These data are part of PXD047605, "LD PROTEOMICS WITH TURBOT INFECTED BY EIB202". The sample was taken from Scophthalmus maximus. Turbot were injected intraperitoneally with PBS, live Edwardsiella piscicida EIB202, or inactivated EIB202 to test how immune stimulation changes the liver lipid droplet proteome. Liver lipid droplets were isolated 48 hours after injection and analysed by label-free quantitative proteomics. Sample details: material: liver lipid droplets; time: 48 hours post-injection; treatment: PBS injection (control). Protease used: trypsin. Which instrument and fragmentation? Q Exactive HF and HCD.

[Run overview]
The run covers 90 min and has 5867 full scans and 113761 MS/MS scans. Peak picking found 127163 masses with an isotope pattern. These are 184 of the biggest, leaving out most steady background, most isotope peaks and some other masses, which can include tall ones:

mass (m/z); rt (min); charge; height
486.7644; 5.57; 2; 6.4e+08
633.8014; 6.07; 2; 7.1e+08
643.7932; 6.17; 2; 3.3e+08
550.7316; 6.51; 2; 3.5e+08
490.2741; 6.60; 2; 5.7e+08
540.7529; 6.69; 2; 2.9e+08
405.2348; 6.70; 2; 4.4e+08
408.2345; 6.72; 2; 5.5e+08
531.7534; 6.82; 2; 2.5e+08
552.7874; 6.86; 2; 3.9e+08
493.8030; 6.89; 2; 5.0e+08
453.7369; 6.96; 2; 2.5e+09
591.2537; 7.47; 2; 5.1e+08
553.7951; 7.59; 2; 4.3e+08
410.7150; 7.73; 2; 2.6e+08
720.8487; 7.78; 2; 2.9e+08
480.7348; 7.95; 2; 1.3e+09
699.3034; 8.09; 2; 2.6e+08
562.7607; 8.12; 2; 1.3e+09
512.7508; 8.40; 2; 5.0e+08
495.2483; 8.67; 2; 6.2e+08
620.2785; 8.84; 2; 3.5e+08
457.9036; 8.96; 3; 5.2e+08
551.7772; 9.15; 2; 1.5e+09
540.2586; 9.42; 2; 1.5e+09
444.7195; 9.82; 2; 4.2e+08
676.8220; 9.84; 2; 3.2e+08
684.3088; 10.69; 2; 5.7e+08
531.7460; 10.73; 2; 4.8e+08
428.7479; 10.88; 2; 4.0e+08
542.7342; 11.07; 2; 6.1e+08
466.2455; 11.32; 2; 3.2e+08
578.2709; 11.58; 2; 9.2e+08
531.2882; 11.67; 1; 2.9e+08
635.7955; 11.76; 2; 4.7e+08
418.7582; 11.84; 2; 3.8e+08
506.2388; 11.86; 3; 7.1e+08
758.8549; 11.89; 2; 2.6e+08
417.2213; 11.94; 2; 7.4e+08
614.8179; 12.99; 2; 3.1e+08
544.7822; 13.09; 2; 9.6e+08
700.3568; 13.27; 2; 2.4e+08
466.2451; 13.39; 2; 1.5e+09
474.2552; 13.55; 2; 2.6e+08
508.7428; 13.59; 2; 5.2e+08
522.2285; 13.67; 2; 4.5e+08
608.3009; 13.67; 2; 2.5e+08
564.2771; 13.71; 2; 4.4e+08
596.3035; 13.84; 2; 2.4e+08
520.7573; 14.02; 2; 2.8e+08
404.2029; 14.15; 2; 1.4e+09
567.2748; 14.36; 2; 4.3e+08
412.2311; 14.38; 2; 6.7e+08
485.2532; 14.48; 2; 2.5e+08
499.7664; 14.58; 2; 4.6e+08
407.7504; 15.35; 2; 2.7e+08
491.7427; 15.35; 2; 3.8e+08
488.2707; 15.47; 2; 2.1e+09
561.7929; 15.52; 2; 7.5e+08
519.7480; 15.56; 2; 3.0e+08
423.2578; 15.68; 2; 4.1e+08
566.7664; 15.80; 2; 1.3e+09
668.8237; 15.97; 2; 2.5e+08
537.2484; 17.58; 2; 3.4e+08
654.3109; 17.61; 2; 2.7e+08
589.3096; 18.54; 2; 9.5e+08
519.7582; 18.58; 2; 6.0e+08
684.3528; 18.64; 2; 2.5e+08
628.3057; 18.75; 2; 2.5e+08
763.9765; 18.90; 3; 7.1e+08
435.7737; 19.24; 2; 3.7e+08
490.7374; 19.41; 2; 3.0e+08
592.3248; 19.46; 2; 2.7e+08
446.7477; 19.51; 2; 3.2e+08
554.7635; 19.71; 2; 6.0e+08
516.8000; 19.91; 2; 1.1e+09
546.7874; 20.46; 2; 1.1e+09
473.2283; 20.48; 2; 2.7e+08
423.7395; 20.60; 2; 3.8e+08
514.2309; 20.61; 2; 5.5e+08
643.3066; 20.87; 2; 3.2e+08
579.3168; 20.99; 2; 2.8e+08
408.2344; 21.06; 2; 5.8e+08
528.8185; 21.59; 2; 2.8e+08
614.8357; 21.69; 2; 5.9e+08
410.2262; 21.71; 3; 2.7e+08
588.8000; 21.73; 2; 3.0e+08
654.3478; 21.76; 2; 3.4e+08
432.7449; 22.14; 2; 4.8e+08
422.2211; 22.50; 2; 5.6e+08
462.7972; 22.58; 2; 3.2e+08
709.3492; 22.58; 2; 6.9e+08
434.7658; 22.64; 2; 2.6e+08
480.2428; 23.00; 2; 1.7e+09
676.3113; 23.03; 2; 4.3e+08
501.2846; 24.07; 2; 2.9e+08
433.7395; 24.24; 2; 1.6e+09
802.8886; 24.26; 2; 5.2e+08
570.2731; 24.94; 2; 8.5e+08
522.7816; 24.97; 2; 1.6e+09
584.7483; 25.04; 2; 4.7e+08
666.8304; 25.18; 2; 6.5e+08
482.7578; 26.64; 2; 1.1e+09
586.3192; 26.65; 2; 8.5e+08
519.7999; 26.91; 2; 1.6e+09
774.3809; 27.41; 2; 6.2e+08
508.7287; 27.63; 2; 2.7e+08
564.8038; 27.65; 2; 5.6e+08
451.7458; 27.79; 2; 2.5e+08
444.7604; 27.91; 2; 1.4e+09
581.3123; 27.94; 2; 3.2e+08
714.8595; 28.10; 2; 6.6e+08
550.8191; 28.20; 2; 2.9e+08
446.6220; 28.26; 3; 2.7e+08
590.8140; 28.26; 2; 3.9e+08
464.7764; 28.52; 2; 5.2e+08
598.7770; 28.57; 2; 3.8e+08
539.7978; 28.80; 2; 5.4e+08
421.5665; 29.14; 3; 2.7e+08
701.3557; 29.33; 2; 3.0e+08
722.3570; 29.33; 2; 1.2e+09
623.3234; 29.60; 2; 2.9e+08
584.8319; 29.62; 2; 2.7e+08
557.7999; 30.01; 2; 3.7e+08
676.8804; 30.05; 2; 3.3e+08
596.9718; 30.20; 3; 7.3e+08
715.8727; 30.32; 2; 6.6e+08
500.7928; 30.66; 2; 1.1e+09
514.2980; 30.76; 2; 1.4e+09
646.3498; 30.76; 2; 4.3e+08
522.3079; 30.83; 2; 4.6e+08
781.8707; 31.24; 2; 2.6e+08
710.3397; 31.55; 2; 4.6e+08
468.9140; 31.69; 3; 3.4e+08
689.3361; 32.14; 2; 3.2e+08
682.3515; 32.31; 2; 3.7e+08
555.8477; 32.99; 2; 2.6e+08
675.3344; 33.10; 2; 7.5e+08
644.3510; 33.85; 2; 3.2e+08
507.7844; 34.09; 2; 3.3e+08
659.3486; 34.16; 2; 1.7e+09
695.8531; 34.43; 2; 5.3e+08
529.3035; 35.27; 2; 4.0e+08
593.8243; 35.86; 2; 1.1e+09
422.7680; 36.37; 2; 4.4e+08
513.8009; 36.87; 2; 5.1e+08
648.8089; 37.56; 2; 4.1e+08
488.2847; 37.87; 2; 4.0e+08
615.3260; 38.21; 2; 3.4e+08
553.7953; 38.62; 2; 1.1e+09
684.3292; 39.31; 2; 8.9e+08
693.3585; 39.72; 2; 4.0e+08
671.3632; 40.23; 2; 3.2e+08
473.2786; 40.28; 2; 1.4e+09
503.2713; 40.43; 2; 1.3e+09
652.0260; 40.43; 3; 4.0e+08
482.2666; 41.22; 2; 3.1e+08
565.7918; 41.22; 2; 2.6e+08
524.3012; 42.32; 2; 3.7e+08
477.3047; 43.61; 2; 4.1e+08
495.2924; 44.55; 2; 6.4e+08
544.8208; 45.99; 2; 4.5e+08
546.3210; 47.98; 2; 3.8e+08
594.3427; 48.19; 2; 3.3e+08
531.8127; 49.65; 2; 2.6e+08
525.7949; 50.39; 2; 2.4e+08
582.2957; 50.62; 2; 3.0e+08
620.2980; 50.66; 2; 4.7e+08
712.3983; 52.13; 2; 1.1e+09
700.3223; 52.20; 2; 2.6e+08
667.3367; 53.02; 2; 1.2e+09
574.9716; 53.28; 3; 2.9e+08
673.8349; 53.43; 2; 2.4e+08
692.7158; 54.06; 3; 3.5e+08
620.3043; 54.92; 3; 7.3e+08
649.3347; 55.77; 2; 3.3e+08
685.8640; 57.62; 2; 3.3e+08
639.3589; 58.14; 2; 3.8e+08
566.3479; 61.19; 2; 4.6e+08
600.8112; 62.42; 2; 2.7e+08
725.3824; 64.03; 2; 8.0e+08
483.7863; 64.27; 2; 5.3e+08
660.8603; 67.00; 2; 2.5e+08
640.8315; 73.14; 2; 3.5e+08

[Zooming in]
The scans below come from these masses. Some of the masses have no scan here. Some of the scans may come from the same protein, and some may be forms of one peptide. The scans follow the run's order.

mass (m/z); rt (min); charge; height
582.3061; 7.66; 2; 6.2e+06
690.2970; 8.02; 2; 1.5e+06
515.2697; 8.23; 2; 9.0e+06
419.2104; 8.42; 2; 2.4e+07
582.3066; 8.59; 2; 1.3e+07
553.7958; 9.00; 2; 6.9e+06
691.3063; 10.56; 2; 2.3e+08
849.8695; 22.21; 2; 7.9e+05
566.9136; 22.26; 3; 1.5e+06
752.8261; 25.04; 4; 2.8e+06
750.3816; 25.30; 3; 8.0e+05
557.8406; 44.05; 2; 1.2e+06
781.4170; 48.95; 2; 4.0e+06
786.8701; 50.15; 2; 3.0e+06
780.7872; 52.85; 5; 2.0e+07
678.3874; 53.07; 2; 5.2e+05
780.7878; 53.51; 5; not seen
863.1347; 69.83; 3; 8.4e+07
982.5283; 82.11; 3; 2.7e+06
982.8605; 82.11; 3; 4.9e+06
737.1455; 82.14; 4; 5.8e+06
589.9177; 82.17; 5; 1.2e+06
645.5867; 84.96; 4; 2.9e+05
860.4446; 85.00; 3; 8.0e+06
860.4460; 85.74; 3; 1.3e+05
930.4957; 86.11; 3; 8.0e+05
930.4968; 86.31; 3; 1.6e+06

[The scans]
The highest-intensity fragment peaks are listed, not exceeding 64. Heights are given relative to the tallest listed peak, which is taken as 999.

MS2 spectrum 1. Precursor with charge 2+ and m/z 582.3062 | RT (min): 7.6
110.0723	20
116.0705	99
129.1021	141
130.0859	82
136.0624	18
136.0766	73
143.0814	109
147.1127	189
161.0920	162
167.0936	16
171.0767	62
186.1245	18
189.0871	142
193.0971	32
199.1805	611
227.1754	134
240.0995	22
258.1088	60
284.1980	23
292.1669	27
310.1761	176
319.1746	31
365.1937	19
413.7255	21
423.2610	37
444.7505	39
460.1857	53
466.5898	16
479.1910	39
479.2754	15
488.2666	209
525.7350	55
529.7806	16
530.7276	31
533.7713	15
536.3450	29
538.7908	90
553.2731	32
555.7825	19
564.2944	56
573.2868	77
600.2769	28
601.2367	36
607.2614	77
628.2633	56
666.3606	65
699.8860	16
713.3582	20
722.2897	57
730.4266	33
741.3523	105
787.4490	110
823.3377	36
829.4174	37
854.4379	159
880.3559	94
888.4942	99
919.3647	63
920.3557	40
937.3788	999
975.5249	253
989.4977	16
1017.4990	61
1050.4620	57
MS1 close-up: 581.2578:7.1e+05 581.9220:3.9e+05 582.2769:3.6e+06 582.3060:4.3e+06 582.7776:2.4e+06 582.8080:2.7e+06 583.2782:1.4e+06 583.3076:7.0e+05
Peptide: STSTGH[Carbamidomethyl]LIYK
Posterior probability: 0.90
From: Elongation factor 1-alpha (F2P81_023080, A0A6A4RWJ6)
Annotated peaks:
110.0723 imm(H)
129.1021 y1-18
130.0859 y1-17
136.0766 imm(Y)
147.1127 y1
161.0920 a2
171.0767 b2-18
189.0871 b2
199.1805 int(LI-28)
227.1754 int(LI)
258.1088 b3-18
292.1669 y2-18
310.1761 y2
365.1937 int(GH[Carbamidomethyl]L)
423.2610 y3
444.7505 y7^2
488.2666 y8^2
529.7806 y9-18^2
536.3450 y4
538.7908 y9^2
600.2769 a6
628.2633 b6
713.3582 a7
730.4266 y5
741.3523 b7
787.4490 y6
854.4379 b8
888.4942 y7
975.5249 y8
1017.4990 b9

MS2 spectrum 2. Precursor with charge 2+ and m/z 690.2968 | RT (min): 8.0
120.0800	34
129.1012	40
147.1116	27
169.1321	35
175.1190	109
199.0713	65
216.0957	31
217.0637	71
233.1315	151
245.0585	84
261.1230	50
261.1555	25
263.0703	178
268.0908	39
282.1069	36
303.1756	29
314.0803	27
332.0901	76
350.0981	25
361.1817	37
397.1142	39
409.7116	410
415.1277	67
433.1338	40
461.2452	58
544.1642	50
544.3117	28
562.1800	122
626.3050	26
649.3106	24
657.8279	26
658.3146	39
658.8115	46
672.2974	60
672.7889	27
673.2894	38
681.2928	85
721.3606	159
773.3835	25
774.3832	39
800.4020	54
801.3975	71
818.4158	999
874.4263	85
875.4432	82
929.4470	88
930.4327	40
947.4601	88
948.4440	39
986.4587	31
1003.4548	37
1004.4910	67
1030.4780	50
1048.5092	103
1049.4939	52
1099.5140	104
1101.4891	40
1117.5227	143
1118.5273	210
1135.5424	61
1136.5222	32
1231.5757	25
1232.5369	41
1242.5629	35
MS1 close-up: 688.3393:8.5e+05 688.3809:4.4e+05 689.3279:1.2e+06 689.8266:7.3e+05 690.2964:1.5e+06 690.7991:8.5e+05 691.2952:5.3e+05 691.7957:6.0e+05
Peptide: M[Oxidation]DS[Dehydrated]TEPPYSQAR
Posterior probability: 0.65
Competing matches: M[Oxidation]DST[Dehydrated]EPPYSQAR (confidence 0.20)
The peaks do not settle the modification site.
From: Elongation factor 1-alpha (F2P81_023080, A0A6A4RWJ6)
Annotated peaks for the first candidate:
175.1190 y1
199.0713 b2-64
216.0957 int(SQ)
245.0585 b2-18
261.1230 int(PY)
263.0703 b2
268.0908 b3-64
314.0803 b3-18
332.0901 b3
361.1817 y6^2
409.7116 y7^2
415.1277 b4-18
433.1338 b4
461.2452 y4
544.1642 b5-18
562.1800 b5
681.2928 parent-18^2
721.3606 y6
800.4020 y7-18
801.3975 y7-17
818.4158 y7
929.4470 y8-18
930.4327 y8-17
947.4601 y8
1030.4780 y9-18
1048.5092 y9
1099.5140 y10-18
1117.5227 y10
1232.5369 y11

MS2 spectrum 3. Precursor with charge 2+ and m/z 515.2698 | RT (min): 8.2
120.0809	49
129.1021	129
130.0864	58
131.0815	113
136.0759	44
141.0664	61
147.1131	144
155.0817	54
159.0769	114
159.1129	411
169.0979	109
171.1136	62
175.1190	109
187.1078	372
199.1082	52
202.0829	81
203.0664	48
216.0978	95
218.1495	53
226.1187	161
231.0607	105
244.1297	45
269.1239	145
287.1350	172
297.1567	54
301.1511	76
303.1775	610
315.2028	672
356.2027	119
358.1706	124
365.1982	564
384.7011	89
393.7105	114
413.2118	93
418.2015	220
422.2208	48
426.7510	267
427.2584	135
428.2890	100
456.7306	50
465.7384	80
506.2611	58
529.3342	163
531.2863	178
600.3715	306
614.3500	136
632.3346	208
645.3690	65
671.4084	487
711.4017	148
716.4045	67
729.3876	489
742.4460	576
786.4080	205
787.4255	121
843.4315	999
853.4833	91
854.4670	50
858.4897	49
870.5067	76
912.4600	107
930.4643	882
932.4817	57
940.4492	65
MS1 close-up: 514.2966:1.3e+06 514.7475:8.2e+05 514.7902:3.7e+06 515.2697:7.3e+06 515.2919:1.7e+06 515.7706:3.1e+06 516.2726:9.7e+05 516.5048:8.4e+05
Peptide: VSGGPTLDQR
Posterior probability: 0.99
From: Eukaryotic translation initiation factor 3 subunit L (eif3s6ip, A0A2U9CHE6)
Annotated peaks:
155.0817 int(GP)
159.1129 a2
169.0979 b2-18
171.1136 int(PT-28)
175.1190 y1
187.1078 b2
199.1082 int(PT)
202.0829 int(SGG)
226.1187 b3-18
244.1297 b3
301.1511 b4
303.1775 y2
365.1982 y6^2
384.7011 y7-18^2
393.7105 y7^2
413.2118 y8-18^2
418.2015 y3
422.2208 y8^2
456.7306 y9-18^2
465.7384 y9^2
506.2611 parent-18^2
531.2863 y4
632.3346 y5
729.3876 y6
786.4080 y7
843.4315 y8
912.4600 y9-18
930.4643 y9
Another precursor seems to contribute: ASQAAATLPAK (2+), giving y1 147.1131, b2 159.0769, y2 218.1495, b3 287.1350, y3 315.2028, b4 358.1706, y4 428.2890, y5 529.3342, y6 600.3715, y7 671.4084, y8 742.4460, y9 870.5067

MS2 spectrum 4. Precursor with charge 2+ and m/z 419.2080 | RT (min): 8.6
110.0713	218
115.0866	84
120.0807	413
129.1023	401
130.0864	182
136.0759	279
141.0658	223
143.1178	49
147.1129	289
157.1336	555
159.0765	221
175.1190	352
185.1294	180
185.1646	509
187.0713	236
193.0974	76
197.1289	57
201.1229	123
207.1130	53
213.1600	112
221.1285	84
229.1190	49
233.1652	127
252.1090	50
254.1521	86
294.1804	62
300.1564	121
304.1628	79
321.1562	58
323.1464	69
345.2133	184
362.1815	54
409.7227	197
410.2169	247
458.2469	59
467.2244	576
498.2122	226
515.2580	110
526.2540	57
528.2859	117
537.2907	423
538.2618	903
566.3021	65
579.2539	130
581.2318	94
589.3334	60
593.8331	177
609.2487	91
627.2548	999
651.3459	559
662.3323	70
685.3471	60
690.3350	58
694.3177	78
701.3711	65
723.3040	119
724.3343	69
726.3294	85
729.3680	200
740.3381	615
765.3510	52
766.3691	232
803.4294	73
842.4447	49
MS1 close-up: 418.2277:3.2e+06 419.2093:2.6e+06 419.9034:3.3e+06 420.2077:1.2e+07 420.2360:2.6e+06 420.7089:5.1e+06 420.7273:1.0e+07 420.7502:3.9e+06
Peptide: ADLAYER
Posterior probability: 0.99
From: Eukaryotic translation initiation factor 3 subunit L (eif3s6ip, A0A2U9CHE6)
Annotated peaks:
136.0759 imm(Y)
159.0765 a2
175.1190 y1
187.0713 b2
300.1564 b3
304.1628 y2
467.2244 y3
538.2618 y4
651.3459 y5
766.3691 y6

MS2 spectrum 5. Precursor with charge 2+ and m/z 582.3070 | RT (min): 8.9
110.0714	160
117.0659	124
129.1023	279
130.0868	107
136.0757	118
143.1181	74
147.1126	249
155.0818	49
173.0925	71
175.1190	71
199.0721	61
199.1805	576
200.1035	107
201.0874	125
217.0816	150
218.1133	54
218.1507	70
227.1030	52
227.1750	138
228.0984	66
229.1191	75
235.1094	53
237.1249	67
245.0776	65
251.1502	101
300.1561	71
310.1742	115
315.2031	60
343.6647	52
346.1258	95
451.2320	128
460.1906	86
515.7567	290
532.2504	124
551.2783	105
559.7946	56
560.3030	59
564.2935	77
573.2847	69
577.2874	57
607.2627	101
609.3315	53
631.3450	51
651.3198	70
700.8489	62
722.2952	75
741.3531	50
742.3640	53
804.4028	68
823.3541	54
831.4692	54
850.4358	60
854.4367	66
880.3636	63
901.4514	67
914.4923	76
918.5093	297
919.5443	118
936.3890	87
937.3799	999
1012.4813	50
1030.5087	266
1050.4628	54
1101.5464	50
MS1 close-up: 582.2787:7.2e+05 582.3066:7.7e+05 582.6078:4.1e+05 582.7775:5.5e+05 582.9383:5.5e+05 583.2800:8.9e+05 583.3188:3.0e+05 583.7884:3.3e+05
Same precursor as scan 1. A modification may sit on another residue here, which would move the fragments between the two sites. Shared peaks include that scan's b7, b8, y1 and y2.
Peptide: [Carbamidomethyl]-STSTGHLIYK
Posterior probability: 0.70
Competing matches: other (confidence 0.30)
From: Elongation factor 1-alpha (F2P81_023080, A0A6A4RWJ6), if the peptide is right
Annotated peaks:
110.0714 imm(H)
117.0659 a1
129.1023 y1-18
130.0868 y1-17
136.0757 imm(Y)
147.1126 y1
218.1133 a2
228.0984 b2-18
310.1742 y2
741.3531 b7
831.4692 y7
854.4367 b8
918.5093 y8

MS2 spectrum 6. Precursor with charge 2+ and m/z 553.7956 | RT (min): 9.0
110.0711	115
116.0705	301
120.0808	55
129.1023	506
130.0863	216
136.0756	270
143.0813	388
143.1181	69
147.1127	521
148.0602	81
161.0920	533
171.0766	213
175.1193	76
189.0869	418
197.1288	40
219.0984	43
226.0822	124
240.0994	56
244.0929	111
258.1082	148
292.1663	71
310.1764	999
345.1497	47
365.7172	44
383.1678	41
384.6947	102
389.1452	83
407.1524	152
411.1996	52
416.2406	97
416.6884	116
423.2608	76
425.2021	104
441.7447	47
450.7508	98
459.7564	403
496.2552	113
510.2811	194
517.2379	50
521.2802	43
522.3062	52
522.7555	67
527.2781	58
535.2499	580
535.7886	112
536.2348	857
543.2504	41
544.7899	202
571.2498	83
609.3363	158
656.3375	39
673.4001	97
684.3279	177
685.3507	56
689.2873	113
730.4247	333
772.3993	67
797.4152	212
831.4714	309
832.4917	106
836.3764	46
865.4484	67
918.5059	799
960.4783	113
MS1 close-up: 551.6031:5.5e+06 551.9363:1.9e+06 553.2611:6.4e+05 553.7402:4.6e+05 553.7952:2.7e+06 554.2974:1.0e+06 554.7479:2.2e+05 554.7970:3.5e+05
Against scan 1, the neutral mass is about 57.02 Da lighter. Shared peaks include scan 1's b2, y1, y2 and y3. Shifted by that mass: scan 1's b6 to 571.2498, b7 to 684.3279, b8 to 797.4152, b9 to 960.4783, y5 to 673.4001.
Peptide: STSTGHLIYK
Posterior probability: 0.99
From: Elongation factor 1-alpha (F2P81_023080, A0A6A4RWJ6)
Annotated peaks:
110.0711 imm(H)
129.1023 y1-18
130.0863 y1-17
136.0756 imm(Y)
147.1127 y1
161.0920 a2
171.0766 b2-18
189.0869 b2
258.1082 b3-18
292.1663 y2-18
310.1764 y2
365.7172 y6^2
383.1678 int(STGH)
416.2406 y7^2
423.2608 y3
450.7508 y8-18^2
459.7564 y8^2
510.2811 y9^2
543.2504 a6
544.7899 parent-18^2
571.2498 b6
656.3375 a7
673.4001 y5
684.3279 b7
730.4247 y6
797.4152 b8
831.4714 y7
918.5059 y8
960.4783 b9

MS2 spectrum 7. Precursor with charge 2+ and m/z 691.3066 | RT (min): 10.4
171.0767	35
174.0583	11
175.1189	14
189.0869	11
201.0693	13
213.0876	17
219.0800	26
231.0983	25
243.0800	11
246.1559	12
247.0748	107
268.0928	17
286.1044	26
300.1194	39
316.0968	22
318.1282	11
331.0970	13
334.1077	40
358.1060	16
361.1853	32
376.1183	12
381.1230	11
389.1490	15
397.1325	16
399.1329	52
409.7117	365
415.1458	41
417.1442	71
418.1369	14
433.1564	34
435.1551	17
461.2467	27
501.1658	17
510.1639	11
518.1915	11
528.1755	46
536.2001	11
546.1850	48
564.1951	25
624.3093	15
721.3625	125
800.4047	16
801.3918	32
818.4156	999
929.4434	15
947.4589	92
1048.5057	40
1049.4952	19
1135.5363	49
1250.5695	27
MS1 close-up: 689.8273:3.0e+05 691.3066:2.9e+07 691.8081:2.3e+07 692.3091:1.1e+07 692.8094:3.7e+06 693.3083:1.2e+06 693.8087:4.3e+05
Peptide: MDSTEPPYSQAR
Posterior probability: 0.99
From: Elongation factor 1-alpha (F2P81_023080, A0A6A4RWJ6)
Annotated peaks:
171.0767 int(ST-18)
175.1189 y1
189.0869 int(ST)
213.0876 int(TE-18)
219.0800 a2
231.0983 int(TE)
246.1559 y2
247.0748 b2
300.1194 int(STE-18)
316.0968 b3-18
318.1282 int(STE)
334.1077 b3
361.1853 y6^2
409.7117 y7^2
417.1442 b4-18
433.1564 int(DSTE)
435.1551 b4
461.2467 y4
536.2001 a5
546.1850 b5-18
564.1951 b5
624.3093 y5
721.3625 y6
800.4047 y7-18
801.3918 y7-17
818.4156 y7
929.4434 y8-18
947.4589 y8
1048.5057 y9
1135.5363 y10
1250.5695 y11

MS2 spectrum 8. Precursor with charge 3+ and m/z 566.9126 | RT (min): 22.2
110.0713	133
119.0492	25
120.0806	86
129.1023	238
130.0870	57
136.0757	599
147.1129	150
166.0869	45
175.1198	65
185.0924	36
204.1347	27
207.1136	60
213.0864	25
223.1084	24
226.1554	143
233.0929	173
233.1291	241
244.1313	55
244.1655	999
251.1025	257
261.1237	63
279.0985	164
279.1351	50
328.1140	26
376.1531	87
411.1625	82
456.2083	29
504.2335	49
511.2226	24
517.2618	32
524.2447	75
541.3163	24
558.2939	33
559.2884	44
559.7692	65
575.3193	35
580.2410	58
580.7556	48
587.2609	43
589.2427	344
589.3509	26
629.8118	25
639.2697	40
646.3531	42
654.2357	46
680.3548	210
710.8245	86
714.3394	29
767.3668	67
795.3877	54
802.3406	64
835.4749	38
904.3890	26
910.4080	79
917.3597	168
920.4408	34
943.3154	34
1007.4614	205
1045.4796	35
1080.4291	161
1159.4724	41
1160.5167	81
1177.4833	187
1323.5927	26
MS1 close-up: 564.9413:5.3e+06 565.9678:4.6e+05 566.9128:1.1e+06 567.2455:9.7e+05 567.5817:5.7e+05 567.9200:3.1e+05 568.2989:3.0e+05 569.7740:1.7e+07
Peptide: YDPYDYDLHTGDPK
Posterior probability: 0.99
From: Eukaryotic translation initiation factor 3 subunit L (eif3s6ip, A0A2U9CHE6)
Annotated peaks:
110.0713 imm(H)
129.1023 y1-18
130.0870 y1-17
136.0757 imm(Y)
147.1129 y1
185.0924 int(DP-28)
213.0864 int(DP)
226.1554 y2-18
233.1291 int(PY-28)
244.1655 y2
251.1025 a2
261.1237 int(PY)
279.0985 b2
376.1531 b3
411.1625 int(HTGD)
517.2618 y5
580.7556 y10^2
654.2357 b5
710.8245 y12^2
1045.4796 y9
1160.5167 y10
1323.5927 y11

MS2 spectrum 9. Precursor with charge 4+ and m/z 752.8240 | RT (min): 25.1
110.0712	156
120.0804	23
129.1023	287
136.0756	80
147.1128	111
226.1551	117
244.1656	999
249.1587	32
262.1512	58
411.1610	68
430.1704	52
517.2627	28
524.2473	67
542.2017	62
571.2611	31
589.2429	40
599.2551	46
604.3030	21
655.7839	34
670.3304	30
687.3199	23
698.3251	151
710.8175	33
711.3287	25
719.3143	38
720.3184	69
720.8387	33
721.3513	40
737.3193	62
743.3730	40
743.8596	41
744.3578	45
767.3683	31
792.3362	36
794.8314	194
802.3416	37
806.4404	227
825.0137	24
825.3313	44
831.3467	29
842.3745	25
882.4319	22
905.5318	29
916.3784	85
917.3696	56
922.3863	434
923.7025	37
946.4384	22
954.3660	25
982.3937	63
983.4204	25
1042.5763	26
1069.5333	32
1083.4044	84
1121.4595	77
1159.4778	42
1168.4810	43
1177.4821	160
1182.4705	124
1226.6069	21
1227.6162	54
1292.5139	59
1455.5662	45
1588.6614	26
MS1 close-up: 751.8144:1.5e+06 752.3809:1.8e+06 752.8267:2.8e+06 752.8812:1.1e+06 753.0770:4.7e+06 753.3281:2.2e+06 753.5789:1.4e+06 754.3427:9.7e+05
Compared with scan 8, this peptide measures about 1309.55 Da heavier. Shared peaks include that scan's y1, y2, y5 and y12^2. Shifted by that mass: scan 8's b2 to 1588.6614 (b12 here).
Peptide: [Acetyl]-SYHHEEEEVKYDPYDYDLHTGDPK
Posterior probability: 0.99
From: Eukaryotic translation initiation factor 3 subunit L (eif3s6ip, A0A2U9CHE6)
Annotated peaks:
110.0712 imm(H)
129.1023 y1-18
136.0756 imm(Y)
147.1128 y1
226.1551 y2-18
244.1656 y2
411.1610 int(HTGD)
430.1704 b3
517.2627 y5
542.2017 b8^2
655.7839 b10^2
710.8175 y12^2
737.3193 b11^2
794.8314 b12^2
825.3313 b6
831.3467 b19^3
882.4319 y8
916.3784 b14-17^2
922.3863 b22^3
954.3660 b7
982.3937 b15^2
1083.4044 b8
1121.4595 b17^2
1182.4705 b9
1588.6614 b12

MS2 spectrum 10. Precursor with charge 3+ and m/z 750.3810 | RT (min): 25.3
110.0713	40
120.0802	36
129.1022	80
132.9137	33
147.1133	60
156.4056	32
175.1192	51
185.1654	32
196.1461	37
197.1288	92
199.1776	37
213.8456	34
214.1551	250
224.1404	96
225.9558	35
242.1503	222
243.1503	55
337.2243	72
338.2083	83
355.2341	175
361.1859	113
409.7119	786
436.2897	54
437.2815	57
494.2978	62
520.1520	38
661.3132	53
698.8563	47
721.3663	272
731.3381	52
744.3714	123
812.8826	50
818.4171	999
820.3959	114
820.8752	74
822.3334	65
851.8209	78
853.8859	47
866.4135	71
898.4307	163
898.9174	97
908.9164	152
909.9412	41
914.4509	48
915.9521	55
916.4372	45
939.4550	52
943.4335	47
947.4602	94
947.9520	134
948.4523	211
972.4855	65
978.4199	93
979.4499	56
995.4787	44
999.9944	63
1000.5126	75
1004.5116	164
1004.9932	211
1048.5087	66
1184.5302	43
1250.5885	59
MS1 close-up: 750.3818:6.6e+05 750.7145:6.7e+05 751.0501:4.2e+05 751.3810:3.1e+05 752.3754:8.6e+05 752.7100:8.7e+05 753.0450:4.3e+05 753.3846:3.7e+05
Compared with scan 7, the neutral mass is about 867.52 Da heavier. Shared peaks include scan 7's y1, y6, y6^2, y7, y7^2, y8 and y9.
Peptide: QLIVGVNKM[Oxidation]DSTEPPYSQAR
Posterior probability: 0.90
From: Elongation factor 1-alpha (F2P81_023080, A0A6A4RWJ6)
Annotated peaks:
175.1192 y1
214.1551 a2
224.1404 b2-18
242.1503 b2
337.2243 b3-18
338.2083 b3-17
355.2341 b3
361.1859 y6^2
409.7119 y7^2
436.2897 b4-18
437.2815 b4-17
494.2978 b5-17
721.3663 y6
744.3714 parent-18^3
818.4171 y7
915.9521 y17-64^2
947.4602 y8
947.9520 y17^2
948.4523 y17^2+i
1048.5087 y9

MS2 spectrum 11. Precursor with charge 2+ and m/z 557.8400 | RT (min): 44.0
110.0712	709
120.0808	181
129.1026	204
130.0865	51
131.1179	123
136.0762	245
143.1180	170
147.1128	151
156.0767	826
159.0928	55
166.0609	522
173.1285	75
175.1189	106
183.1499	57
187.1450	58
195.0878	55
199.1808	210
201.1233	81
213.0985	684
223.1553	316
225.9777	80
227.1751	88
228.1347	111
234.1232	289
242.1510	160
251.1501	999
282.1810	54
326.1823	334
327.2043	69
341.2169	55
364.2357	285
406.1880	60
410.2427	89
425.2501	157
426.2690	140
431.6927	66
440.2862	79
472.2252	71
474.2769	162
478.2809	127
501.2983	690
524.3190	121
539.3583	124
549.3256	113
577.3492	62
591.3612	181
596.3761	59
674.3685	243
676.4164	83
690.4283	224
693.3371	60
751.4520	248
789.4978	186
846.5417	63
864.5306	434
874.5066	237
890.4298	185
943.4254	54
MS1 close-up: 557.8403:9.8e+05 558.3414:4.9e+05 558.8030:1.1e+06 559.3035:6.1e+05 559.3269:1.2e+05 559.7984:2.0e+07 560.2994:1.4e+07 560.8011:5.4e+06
Peptide: IHINIVVIGH
Posterior probability: 0.75
Competing matches: LHINIVVIGH (confidence 0.25)
The sequence fits with Ile and with Leu.
From: Elongation factor 1-alpha (F2P81_023080, A0A6A4RWJ6)
Annotated peaks for the first candidate:
110.0712 imm(H)
156.0767 y1
195.0878 y2-18
213.0985 y2
223.1553 a2
228.1347 int(IN)
251.1501 b2
326.1823 y3
327.2043 int(NIV)
341.2169 int(INI)
364.2357 b3
425.2501 y4
426.2690 int(NIVV)
440.2862 int(INIV)
478.2809 b4
501.2983 y9^2
524.3190 y5
549.3256 parent-17^2
591.3612 b5
690.4283 b6
751.4520 y7
789.4978 b7
864.5306 y8

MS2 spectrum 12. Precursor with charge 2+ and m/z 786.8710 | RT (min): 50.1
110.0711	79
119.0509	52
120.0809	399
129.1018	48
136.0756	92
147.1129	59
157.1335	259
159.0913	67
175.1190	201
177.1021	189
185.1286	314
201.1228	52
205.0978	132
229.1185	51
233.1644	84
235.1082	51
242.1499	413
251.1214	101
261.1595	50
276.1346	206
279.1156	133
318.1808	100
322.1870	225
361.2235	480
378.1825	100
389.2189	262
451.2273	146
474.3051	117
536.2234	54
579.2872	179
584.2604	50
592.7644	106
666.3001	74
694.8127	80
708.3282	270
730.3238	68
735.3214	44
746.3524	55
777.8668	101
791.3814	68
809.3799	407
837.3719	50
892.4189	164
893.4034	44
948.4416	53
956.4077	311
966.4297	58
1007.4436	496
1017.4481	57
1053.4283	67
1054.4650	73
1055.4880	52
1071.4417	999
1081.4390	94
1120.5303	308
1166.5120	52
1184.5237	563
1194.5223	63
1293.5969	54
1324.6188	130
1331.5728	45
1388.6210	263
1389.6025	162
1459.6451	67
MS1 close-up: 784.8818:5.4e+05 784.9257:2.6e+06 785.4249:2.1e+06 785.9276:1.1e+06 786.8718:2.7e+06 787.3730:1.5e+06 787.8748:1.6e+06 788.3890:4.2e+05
Peptide: LAGFLDM[Oxidation]TEQEFR
Posterior probability: 0.99
From: Eukaryotic translation initiation factor 3 subunit L (eif3s6ip, A0A2U9CHE6)
Annotated peaks:
120.0809 imm(F)
157.1335 a2
175.1190 y1
177.1021 int(GF-28)
185.1286 b2
201.1228 int(LD-28)
205.0978 int(GF)
229.1185 int(LD)
233.1644 int(FL-28)
242.1499 b3
261.1595 int(FL)
276.1346 int(AGF)
318.1808 int(GFL)
322.1870 y2
361.2235 a4
389.2189 b4
451.2273 y3
536.2234 y8^2
579.2872 y4
584.2604 y9-17^2
592.7644 y9^2
666.3001 y10^2
694.8127 y11^2
708.3282 y5
730.3238 y12^2
746.3524 b7-18
777.8668 parent-18^2
809.3799 y6
892.4189 y7-64
956.4077 y7
1007.4436 y8-64
1053.4283 y8-18
1071.4417 y8
1120.5303 y9-64
1166.5120 y9-18
1184.5237 y9
1324.6188 y11-64
1331.5728 y10
1388.6210 y11
1459.6451 y12
Another precursor seems to contribute: MFVLDEADEM[Oxidation]LSR (2+), giving b2 279.1156, b3 378.1825, y7 837.3719, y9 1081.4390, y10 1194.5223, y11 1293.5969

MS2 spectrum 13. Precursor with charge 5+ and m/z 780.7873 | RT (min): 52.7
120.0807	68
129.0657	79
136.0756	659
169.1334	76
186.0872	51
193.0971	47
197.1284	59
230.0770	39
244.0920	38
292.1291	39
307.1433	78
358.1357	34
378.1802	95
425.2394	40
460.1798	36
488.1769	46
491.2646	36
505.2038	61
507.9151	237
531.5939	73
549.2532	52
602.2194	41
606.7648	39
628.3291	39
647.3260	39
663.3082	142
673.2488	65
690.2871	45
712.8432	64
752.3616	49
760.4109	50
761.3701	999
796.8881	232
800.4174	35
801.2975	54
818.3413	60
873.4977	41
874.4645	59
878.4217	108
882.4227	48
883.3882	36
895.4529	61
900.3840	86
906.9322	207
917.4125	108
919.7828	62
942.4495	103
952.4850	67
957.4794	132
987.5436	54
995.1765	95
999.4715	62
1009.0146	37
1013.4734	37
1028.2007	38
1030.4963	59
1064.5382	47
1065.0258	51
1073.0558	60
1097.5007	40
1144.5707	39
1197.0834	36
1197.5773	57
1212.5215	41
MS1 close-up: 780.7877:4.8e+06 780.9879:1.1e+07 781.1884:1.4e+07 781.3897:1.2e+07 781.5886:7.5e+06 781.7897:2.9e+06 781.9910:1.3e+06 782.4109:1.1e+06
Peptide: GADNFNAQVIILNHPGQ[Ammonia-loss]ISVGYSPVLDC[Carbamidomethyl]HTAHIAC[Carbamidomethyl]K
Posterior probability: 0.20
Competing matches: GADNFNAQVIILN[Ammonia-loss]HPGQISVGYSPVLDC[Carbamidomethyl]HTAHIAC[Carbamidomethyl]K (confidence 0.15); other (confidence 0.65)
The peaks do not settle the modification site.
From: a variant or close relative of Elongation factor 1-alpha (F2P81_023080, A0A6A4RWJ6), if the peptide is right
Annotated peaks for the first candidate:
120.0807 imm(F)
129.0657 b2
136.0756 imm(Y)
169.1334 int(PV-28)
186.0872 int(NA)
197.1284 int(PV)
230.0770 int(DN)
244.0920 b3
307.1433 y2
358.1357 b4
378.1802 y3
425.2394 int(PVLD)
488.1769 b5-17
491.2646 y4
505.2038 b5
507.9151 y13^3
549.2532 y9^2
602.2194 b6-17
606.7648 y10^2
628.3291 y5
663.3082 y11^2
673.2488 b7-17
690.2871 b7
712.8432 y12^2
752.3616 y13-18^2
761.3701 y13^2
800.4174 y7
818.3413 b8
878.4217 b17-17^2
900.3840 b9-17
917.4125 b9
919.7828 y25^3
957.4794 y26^3
995.1765 y27^3
999.4715 y18-17^2
1013.4734 b10-17
1028.2007 y28^3
1030.4963 b10
1097.5007 y9
1197.0834 y22^2
1197.5773 y22^2+i
1212.5215 y10

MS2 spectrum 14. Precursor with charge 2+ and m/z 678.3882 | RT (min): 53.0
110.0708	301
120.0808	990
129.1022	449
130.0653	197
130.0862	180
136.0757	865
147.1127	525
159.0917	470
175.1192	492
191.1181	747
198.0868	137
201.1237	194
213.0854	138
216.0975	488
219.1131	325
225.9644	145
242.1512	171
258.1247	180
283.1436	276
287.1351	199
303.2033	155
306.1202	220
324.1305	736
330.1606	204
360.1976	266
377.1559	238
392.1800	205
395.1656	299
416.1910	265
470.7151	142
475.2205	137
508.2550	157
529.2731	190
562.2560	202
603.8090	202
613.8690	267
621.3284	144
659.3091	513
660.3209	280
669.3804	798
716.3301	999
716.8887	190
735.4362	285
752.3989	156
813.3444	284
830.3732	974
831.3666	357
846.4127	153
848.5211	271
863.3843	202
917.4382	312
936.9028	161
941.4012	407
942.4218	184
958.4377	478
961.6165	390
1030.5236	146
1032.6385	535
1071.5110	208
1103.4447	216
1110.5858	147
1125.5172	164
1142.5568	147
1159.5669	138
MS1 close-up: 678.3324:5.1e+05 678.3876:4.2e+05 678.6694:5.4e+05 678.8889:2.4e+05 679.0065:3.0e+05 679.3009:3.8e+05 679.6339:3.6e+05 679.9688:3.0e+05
Peptide: EH[Carbamidomethyl]ALLAFTLGVK
Posterior probability: 0.65
Competing matches: other (confidence 0.35)
From: Elongation factor 1-alpha (F2P81_023080, A0A6A4RWJ6), if the peptide is right
Annotated peaks:
110.0708 imm(H)
120.0808 imm(F)
129.1022 y1-18
130.0862 y1-17
147.1127 y1
303.2033 y3
306.1202 b2-18
324.1305 b2
377.1559 b3-18
395.1656 b3
508.2550 b4
613.8690 y11^2
621.3284 b5
669.3804 parent-18^2
735.4362 y7
848.5211 y8
961.6165 y9
1032.6385 y10
1110.5858 b10

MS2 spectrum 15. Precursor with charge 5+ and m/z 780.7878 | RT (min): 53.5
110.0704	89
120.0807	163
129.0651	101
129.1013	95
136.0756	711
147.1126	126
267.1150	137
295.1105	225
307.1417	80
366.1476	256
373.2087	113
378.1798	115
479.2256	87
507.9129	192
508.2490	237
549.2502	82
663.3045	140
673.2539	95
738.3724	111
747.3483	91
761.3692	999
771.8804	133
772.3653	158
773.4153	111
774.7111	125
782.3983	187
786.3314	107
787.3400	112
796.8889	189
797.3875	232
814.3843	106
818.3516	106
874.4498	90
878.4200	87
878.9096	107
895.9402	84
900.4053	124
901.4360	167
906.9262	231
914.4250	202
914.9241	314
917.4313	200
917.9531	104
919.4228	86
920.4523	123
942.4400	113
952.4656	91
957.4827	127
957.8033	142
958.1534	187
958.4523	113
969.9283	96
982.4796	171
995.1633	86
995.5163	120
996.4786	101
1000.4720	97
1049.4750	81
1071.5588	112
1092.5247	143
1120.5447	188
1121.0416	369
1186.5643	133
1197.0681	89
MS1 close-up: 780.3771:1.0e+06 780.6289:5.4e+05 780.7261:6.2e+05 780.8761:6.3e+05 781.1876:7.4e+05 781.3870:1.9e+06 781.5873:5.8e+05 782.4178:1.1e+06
Peptide: GADNFNAQVIILNHPGQ[Ammonia-loss]ISVGYSPVLDC[Carbamidomethyl]HTAHIAC[Carbamidomethyl]K
Posterior probability: 0.25
Competing matches: other (confidence 0.75)
From: a variant or close relative of Elongation factor 1-alpha (F2P81_023080, A0A6A4RWJ6), if the peptide is right
Annotated peaks:
110.0704 imm(H)
120.0807 imm(F)
129.0651 b2
129.1013 y1-18
136.0756 imm(Y)
147.1126 y1
307.1417 y2
378.1798 y3
507.9129 y13^3
508.2490 y13^3+i
549.2502 y9^2
663.3045 y11^2
673.2539 b7-17
761.3692 y13^2
782.3983 y7-18
878.4200 b17-17^2
914.9241 y16^2
957.4827 y26^3
995.1633 y27^3
1197.0681 y22^2

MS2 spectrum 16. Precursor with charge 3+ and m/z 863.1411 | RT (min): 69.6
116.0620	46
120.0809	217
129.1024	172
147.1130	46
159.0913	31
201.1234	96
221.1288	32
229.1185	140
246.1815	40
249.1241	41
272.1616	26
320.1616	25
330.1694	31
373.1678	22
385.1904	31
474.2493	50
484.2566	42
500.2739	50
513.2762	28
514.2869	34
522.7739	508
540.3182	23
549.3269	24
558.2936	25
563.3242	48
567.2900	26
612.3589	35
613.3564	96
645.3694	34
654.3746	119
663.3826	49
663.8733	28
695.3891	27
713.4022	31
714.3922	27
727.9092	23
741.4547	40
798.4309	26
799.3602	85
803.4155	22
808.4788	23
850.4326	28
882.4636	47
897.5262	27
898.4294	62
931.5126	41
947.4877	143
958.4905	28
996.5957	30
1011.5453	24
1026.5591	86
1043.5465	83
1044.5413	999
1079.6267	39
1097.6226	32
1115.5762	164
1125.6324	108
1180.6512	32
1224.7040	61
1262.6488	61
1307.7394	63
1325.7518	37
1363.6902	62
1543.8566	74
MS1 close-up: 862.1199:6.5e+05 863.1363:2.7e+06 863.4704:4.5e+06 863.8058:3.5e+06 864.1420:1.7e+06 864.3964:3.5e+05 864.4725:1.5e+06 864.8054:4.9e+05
Peptide: no confident match

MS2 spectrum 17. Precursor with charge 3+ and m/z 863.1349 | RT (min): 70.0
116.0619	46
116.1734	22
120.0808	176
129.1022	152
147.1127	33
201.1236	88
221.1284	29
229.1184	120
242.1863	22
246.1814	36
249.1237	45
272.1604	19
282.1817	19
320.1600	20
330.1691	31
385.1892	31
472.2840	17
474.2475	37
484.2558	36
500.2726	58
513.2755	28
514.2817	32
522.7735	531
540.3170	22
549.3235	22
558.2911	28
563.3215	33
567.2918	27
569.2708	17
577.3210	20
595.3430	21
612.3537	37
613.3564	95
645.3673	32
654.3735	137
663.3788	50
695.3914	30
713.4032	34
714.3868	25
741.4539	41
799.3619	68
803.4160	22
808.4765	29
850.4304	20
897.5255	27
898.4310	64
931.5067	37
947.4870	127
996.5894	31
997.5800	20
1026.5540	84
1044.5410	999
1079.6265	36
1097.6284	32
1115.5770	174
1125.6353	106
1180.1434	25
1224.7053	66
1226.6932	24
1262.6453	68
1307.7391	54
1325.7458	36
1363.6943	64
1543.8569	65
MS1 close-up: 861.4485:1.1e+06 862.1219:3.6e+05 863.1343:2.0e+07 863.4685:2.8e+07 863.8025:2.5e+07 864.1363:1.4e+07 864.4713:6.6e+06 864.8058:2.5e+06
Peptide: not identified

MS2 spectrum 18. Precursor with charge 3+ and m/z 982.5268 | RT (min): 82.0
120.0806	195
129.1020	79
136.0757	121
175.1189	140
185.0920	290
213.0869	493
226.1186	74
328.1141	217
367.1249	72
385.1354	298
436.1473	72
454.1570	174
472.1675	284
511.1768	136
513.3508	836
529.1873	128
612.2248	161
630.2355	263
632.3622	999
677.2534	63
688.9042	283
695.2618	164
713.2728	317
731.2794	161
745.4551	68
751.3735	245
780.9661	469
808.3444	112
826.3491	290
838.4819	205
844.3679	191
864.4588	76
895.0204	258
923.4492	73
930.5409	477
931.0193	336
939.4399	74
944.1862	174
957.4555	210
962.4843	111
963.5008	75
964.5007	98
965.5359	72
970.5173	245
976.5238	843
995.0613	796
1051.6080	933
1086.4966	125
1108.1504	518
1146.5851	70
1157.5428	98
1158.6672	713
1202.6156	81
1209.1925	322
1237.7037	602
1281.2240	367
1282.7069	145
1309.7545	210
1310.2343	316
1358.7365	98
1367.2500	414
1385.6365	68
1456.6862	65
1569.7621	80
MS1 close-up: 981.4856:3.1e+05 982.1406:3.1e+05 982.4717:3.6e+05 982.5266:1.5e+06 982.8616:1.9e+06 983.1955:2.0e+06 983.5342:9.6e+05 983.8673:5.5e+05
Peptide: DGNANGTTLLEALDAILPPSRPTDKPLR
Posterior probability: 0.99
From: a variant or close relative of Elongation factor 1-alpha (F2P81_023080, A0A6A4RWJ6)
Annotated peaks:
175.1189 y1
185.0920 int(PS)
513.3508 y4
632.3622 y11^2
688.9042 y12^2
745.4551 y13^2
780.9661 y14^2
838.4819 y15^2
844.3679 b9
895.0204 y16^2
930.5409 y17^2
939.4399 b10-18
944.1862 y27^3
957.4555 b10
976.5238 parent-18^3
995.0613 y18^2
1051.6080 y19^2
1086.4966 b11
1108.1504 y20^2
1157.5428 b12
1158.6672 y21^2
1209.1925 y22^2
1237.7037 y23^2
1385.6365 b14
1456.6862 b15
1569.7621 b16

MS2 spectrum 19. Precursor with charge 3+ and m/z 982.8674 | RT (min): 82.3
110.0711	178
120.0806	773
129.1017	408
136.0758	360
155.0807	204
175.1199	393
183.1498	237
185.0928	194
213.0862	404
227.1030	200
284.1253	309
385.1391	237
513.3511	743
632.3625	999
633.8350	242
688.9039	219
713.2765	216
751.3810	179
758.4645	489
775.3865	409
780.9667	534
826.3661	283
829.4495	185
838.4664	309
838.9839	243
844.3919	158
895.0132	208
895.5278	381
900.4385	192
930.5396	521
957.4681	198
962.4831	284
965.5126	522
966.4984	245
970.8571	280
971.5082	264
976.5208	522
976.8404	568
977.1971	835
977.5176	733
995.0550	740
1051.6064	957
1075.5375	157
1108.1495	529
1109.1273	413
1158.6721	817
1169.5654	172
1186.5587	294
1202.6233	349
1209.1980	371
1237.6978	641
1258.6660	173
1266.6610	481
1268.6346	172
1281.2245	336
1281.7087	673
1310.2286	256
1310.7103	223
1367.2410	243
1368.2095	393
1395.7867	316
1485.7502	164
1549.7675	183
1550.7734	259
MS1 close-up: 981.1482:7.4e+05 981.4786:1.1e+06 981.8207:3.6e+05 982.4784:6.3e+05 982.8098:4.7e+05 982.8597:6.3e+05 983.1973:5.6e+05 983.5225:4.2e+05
Peptide: DGNANGTTLLEALDAILPPSRPTDKPLR as its M+1 isotope
Posterior probability: 0.99
From: a variant or close relative of Elongation factor 1-alpha (F2P81_023080, A0A6A4RWJ6)
Annotated peaks:
175.1199 y1
185.0928 int(PS)
513.3511 y4
632.3625 y11^2
688.9039 y12^2
713.2765 b8-18
780.9667 y14^2
826.3661 b9-18
838.4664 y15^2
844.3919 b9
895.0132 y16^2
930.5396 y17^2
957.4681 b10
976.5208 parent-18^3
976.8404 parent-17^3
995.0550 y18^2
1051.6064 y19^2
1108.1495 y20^2
1158.6721 y21^2
1209.1980 y22^2
1237.6978 y23^2

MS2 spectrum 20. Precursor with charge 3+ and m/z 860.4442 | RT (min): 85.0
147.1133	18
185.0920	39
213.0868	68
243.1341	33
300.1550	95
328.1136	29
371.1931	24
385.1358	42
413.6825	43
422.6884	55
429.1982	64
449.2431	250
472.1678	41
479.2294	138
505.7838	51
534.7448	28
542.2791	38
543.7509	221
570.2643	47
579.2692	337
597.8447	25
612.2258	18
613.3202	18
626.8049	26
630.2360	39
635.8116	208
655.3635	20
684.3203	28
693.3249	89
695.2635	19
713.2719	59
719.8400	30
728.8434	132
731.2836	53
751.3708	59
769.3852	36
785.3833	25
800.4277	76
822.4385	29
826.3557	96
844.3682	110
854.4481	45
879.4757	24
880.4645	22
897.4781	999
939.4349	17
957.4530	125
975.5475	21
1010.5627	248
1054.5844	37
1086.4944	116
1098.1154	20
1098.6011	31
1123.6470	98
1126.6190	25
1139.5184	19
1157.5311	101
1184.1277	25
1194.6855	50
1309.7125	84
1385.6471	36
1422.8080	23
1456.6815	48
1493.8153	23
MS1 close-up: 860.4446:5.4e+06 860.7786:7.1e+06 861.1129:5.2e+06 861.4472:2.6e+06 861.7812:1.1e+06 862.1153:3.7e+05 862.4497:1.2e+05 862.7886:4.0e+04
Against scan 18, this peptide measures about 366.25 Da lighter. Recurring here: that scan's b9, b10, b11, b12, b14 and b15. Moved by the same mass, divided by the ion's charge: scan 18's y11^2 to 449.2431 (y8^2 here), y12^2 to 505.7838 (y9^2 here), y14^2 to 597.8447 (y11^2 here), y15^2 to 655.3635 (y12^2 here), y21^2 to 975.5475 (y18^2 here).
Peptide: DGNANGTTLLEALDAILPPSRPTDK
Posterior probability: 0.99
From: a variant or close relative of Elongation factor 1-alpha (F2P81_023080, A0A6A4RWJ6)
Annotated peaks:
147.1133 y1
185.0920 int(PS)
243.1341 int(LE)
300.1550 y5-17^2
371.1931 int(ALDA)
429.1982 int(EALD)
449.2431 y8^2
505.7838 y9^2
597.8447 y11^2
612.2258 b7-18
630.2360 b7
655.3635 y12^2
713.2719 b8-18
731.2836 b8
800.4277 y7
826.3557 b9-18
844.3682 b9
854.4481 parent-18^3
879.4757 y8-18
880.4645 y8-17
897.4781 y8
939.4349 b10-18
957.4530 b10
975.5475 y18^2
1010.5627 y9
1054.5844 y20^2
1086.4944 b11
1123.6470 y10
1139.5184 b12-18
1157.5311 b12
1194.6855 y11
1309.7125 y12
1385.6471 b14
1422.8080 y13
1456.6815 b15
1493.8153 y14

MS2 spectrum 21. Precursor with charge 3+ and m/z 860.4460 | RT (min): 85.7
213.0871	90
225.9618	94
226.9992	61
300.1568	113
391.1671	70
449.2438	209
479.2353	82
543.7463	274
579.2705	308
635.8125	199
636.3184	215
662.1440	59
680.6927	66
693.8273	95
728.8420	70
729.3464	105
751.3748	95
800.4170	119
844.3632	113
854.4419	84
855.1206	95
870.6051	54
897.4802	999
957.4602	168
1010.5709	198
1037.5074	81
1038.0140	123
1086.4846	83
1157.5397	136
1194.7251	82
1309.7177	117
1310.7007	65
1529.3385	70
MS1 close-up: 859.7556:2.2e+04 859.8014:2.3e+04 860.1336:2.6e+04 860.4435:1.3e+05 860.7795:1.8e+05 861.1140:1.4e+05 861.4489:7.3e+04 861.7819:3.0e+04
The same precursor as scan 20. Recurring here: scan 20's b10, b11, b12, y7, y8, y8^2, y9 and y12.
Peptide: DGNANGTTLLEALDAILPPSRPTDK
Posterior probability: 0.90
From: a variant or close relative of Elongation factor 1-alpha (F2P81_023080, A0A6A4RWJ6)
Annotated peaks:
300.1568 y5-17^2
449.2438 y8^2
800.4170 y7
844.3632 b9
854.4419 parent-18^3
897.4802 y8
957.4602 b10
1010.5709 y9
1086.4846 b11
1157.5397 b12
1309.7177 y12

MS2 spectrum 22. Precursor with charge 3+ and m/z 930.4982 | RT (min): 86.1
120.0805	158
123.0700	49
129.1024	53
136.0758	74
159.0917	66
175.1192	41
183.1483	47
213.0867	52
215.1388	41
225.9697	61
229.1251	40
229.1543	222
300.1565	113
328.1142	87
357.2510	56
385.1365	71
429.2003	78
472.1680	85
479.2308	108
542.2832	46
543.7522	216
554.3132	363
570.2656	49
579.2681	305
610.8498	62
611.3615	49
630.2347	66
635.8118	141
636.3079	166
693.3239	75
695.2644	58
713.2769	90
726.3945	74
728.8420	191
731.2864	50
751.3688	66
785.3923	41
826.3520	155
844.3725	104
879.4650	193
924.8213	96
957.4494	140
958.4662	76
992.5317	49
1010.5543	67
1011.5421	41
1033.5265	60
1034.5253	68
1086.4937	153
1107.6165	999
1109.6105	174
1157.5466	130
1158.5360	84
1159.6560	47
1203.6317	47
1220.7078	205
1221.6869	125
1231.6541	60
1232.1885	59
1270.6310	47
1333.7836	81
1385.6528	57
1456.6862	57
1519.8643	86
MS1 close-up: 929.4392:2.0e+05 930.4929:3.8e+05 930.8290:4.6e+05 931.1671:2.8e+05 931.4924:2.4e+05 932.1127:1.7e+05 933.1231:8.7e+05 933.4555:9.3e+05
Compared with scan 18, the neutral mass is about 156.09 Da lighter. The peaks in common include scan 18's b9, b10, b11, b12, b14 and b15. Moved by the same mass, divided by the ion's charge: scan 18's y11^2 to 554.3132 (y10^2 here), y12^2 to 610.8498 (y11^2 here), y23^2 to 1159.6560 (y22^2 here).
Peptide: DGNANGTTLLEALDAILPPSRPTDKPL
Posterior probability: 0.99
From: a variant or close relative of Elongation factor 1-alpha (F2P81_023080, A0A6A4RWJ6)
Annotated peaks:
215.1388 int(TL)
229.1543 y2
300.1565 int(ALD)
357.2510 y3
429.2003 int(EALD)
554.3132 y10^2
610.8498 y11^2
713.2769 b8-18
731.2864 b8
844.3725 b9
924.8213 parent-17^3
957.4494 b10
1010.5543 y9
1086.4937 b11
1107.6165 y10
1157.5466 b12
1159.6560 y22^2
1220.7078 y11
1270.6310 b13
1333.7836 y12
1385.6528 b14
1456.6862 b15
1519.8643 y14

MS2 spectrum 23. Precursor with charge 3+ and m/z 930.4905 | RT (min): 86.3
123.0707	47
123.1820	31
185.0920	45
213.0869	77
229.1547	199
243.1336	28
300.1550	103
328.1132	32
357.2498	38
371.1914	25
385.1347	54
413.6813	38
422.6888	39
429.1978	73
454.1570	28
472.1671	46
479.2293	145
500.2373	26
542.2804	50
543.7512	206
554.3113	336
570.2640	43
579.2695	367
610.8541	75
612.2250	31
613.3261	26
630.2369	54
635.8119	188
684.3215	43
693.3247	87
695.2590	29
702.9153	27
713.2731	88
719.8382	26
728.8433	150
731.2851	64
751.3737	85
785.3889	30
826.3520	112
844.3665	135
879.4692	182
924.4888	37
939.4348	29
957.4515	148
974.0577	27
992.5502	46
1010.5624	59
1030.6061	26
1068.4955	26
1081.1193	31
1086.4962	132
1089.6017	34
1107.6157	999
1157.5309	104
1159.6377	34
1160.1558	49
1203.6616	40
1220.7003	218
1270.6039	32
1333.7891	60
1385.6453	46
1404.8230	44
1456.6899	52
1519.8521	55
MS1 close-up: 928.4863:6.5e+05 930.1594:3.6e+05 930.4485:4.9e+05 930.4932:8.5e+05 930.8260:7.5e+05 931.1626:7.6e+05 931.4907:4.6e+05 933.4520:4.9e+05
Same precursor as scan 22 and at about the same time. Recurring here: that scan's y9, y10, y10^2, y11, y11^2, y12, y14 and y22^2.
Peptide: DGNANGTTLLEALDAILPPSRPTDKPL
Posterior probability: 0.99
From: a variant or close relative of Elongation factor 1-alpha (F2P81_023080, A0A6A4RWJ6)
Annotated peaks:
185.0920 int(PS)
229.1547 y2
243.1336 int(LE)
300.1550 int(ALD)
357.2498 y3
371.1914 int(ALDA)
429.1978 int(EALD)
554.3113 y10^2
610.8541 y11^2
630.2369 b7
702.9153 y13^2
713.2731 b8-18
731.2851 b8
844.3665 b9
924.4888 parent-18^3
939.4348 b10-18
957.4515 b10
992.5502 y9-18
1010.5624 y9
1068.4955 b11-18
1086.4962 b11
1089.6017 y10-18
1107.6157 y10
1157.5309 b12
1159.6377 y22^2
1203.6616 y11-17
1220.7003 y11
1270.6039 b13
1333.7891 y12
1385.6453 b14
1404.8230 y13
1456.6899 b15
1519.8521 y14

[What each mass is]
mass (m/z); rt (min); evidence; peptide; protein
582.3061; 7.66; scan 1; STSTGH[Carbamidomethyl]LIYK; Elongation factor 1-alpha (A0A6A4RWJ6)
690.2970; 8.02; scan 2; M[Oxidation]DS[Dehydrated]TEPPYSQAR (site uncertain); Elongation factor 1-alpha (A0A6A4RWJ6)
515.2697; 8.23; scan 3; VSGGPTLDQR; eif3s6ip
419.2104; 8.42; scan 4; ADLAYER; eif3s6ip
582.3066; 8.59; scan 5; [Carbamidomethyl]-STSTGHLIYK (uncertain); Elongation factor 1-alpha (A0A6A4RWJ6), if the peptide is right
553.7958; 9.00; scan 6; STSTGHLIYK; Elongation factor 1-alpha (A0A6A4RWJ6)
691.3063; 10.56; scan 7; MDSTEPPYSQAR; Elongation factor 1-alpha (A0A6A4RWJ6)
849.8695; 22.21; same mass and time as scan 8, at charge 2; YDPYDYDLHTGDPK; eif3s6ip
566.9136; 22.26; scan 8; YDPYDYDLHTGDPK; eif3s6ip
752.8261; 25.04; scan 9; [Acetyl]-SYHHEEEEVKYDPYDYDLHTGDPK; eif3s6ip
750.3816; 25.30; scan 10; QLIVGVNKM[Oxidation]DSTEPPYSQAR; Elongation factor 1-alpha (A0A6A4RWJ6)
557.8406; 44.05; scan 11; IHINIVVIGH (I or L uncertain); Elongation factor 1-alpha (A0A6A4RWJ6)
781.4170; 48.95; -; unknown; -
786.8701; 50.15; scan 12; LAGFLDM[Oxidation]TEQEFR; eif3s6ip
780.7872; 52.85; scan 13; GADNFNAQVIILNHPGQ[Ammonia-loss]ISVGYSPVLDC[Carbamidomethyl]HTAHIAC[Carbamidomethyl]K (only a guess); a variant or close relative of Elongation factor 1-alpha (A0A6A4RWJ6), if the peptide is right
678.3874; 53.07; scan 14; EH[Carbamidomethyl]ALLAFTLGVK (uncertain); Elongation factor 1-alpha (A0A6A4RWJ6), if the peptide is right
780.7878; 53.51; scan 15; GADNFNAQVIILNHPGQ[Ammonia-loss]ISVGYSPVLDC[Carbamidomethyl]HTAHIAC[Carbamidomethyl]K (only a guess); a variant or close relative of Elongation factor 1-alpha (A0A6A4RWJ6), if the peptide is right
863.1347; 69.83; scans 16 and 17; unknown; -
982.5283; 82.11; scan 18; DGNANGTTLLEALDAILPPSRPTDKPLR; a variant or close relative of Elongation factor 1-alpha (A0A6A4RWJ6)
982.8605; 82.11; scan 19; DGNANGTTLLEALDAILPPSRPTDKPLR as its M+1 isotope; a variant or close relative of Elongation factor 1-alpha (A0A6A4RWJ6)
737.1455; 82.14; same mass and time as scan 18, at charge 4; DGNANGTTLLEALDAILPPSRPTDKPLR; a variant or close relative of Elongation factor 1-alpha (A0A6A4RWJ6)
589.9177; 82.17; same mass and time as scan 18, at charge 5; DGNANGTTLLEALDAILPPSRPTDKPLR; a variant or close relative of Elongation factor 1-alpha (A0A6A4RWJ6)
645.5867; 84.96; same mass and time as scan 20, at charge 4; DGNANGTTLLEALDAILPPSRPTDK; a variant or close relative of Elongation factor 1-alpha (A0A6A4RWJ6)
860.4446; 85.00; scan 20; DGNANGTTLLEALDAILPPSRPTDK; a variant or close relative of Elongation factor 1-alpha (A0A6A4RWJ6)
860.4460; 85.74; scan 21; DGNANGTTLLEALDAILPPSRPTDK; a variant or close relative of Elongation factor 1-alpha (A0A6A4RWJ6)
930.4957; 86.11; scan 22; DGNANGTTLLEALDAILPPSRPTDKPL; a variant or close relative of Elongation factor 1-alpha (A0A6A4RWJ6)
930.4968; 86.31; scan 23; DGNANGTTLLEALDAILPPSRPTDKPL; a variant or close relative of Elongation factor 1-alpha (A0A6A4RWJ6)

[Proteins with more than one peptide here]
- Scans 1, 2, 6, 7, 10, 11, 18, 19, 20, 21, 22 and 23: 7 peptides of Elongation factor 1-alpha (F2P81_023080, A0A6A4RWJ6) or of its close relatives. Scans 5, 13, 14 and 15 may belong here too.
- Scans 3, 4, 8, 9 and 12: 5 peptides of Eukaryotic translation initiation factor 3 subunit L (eif3s6ip, A0A2U9CHE6). These scans cover residues 2-32, 138-147 and 469-481 of its 572 residues.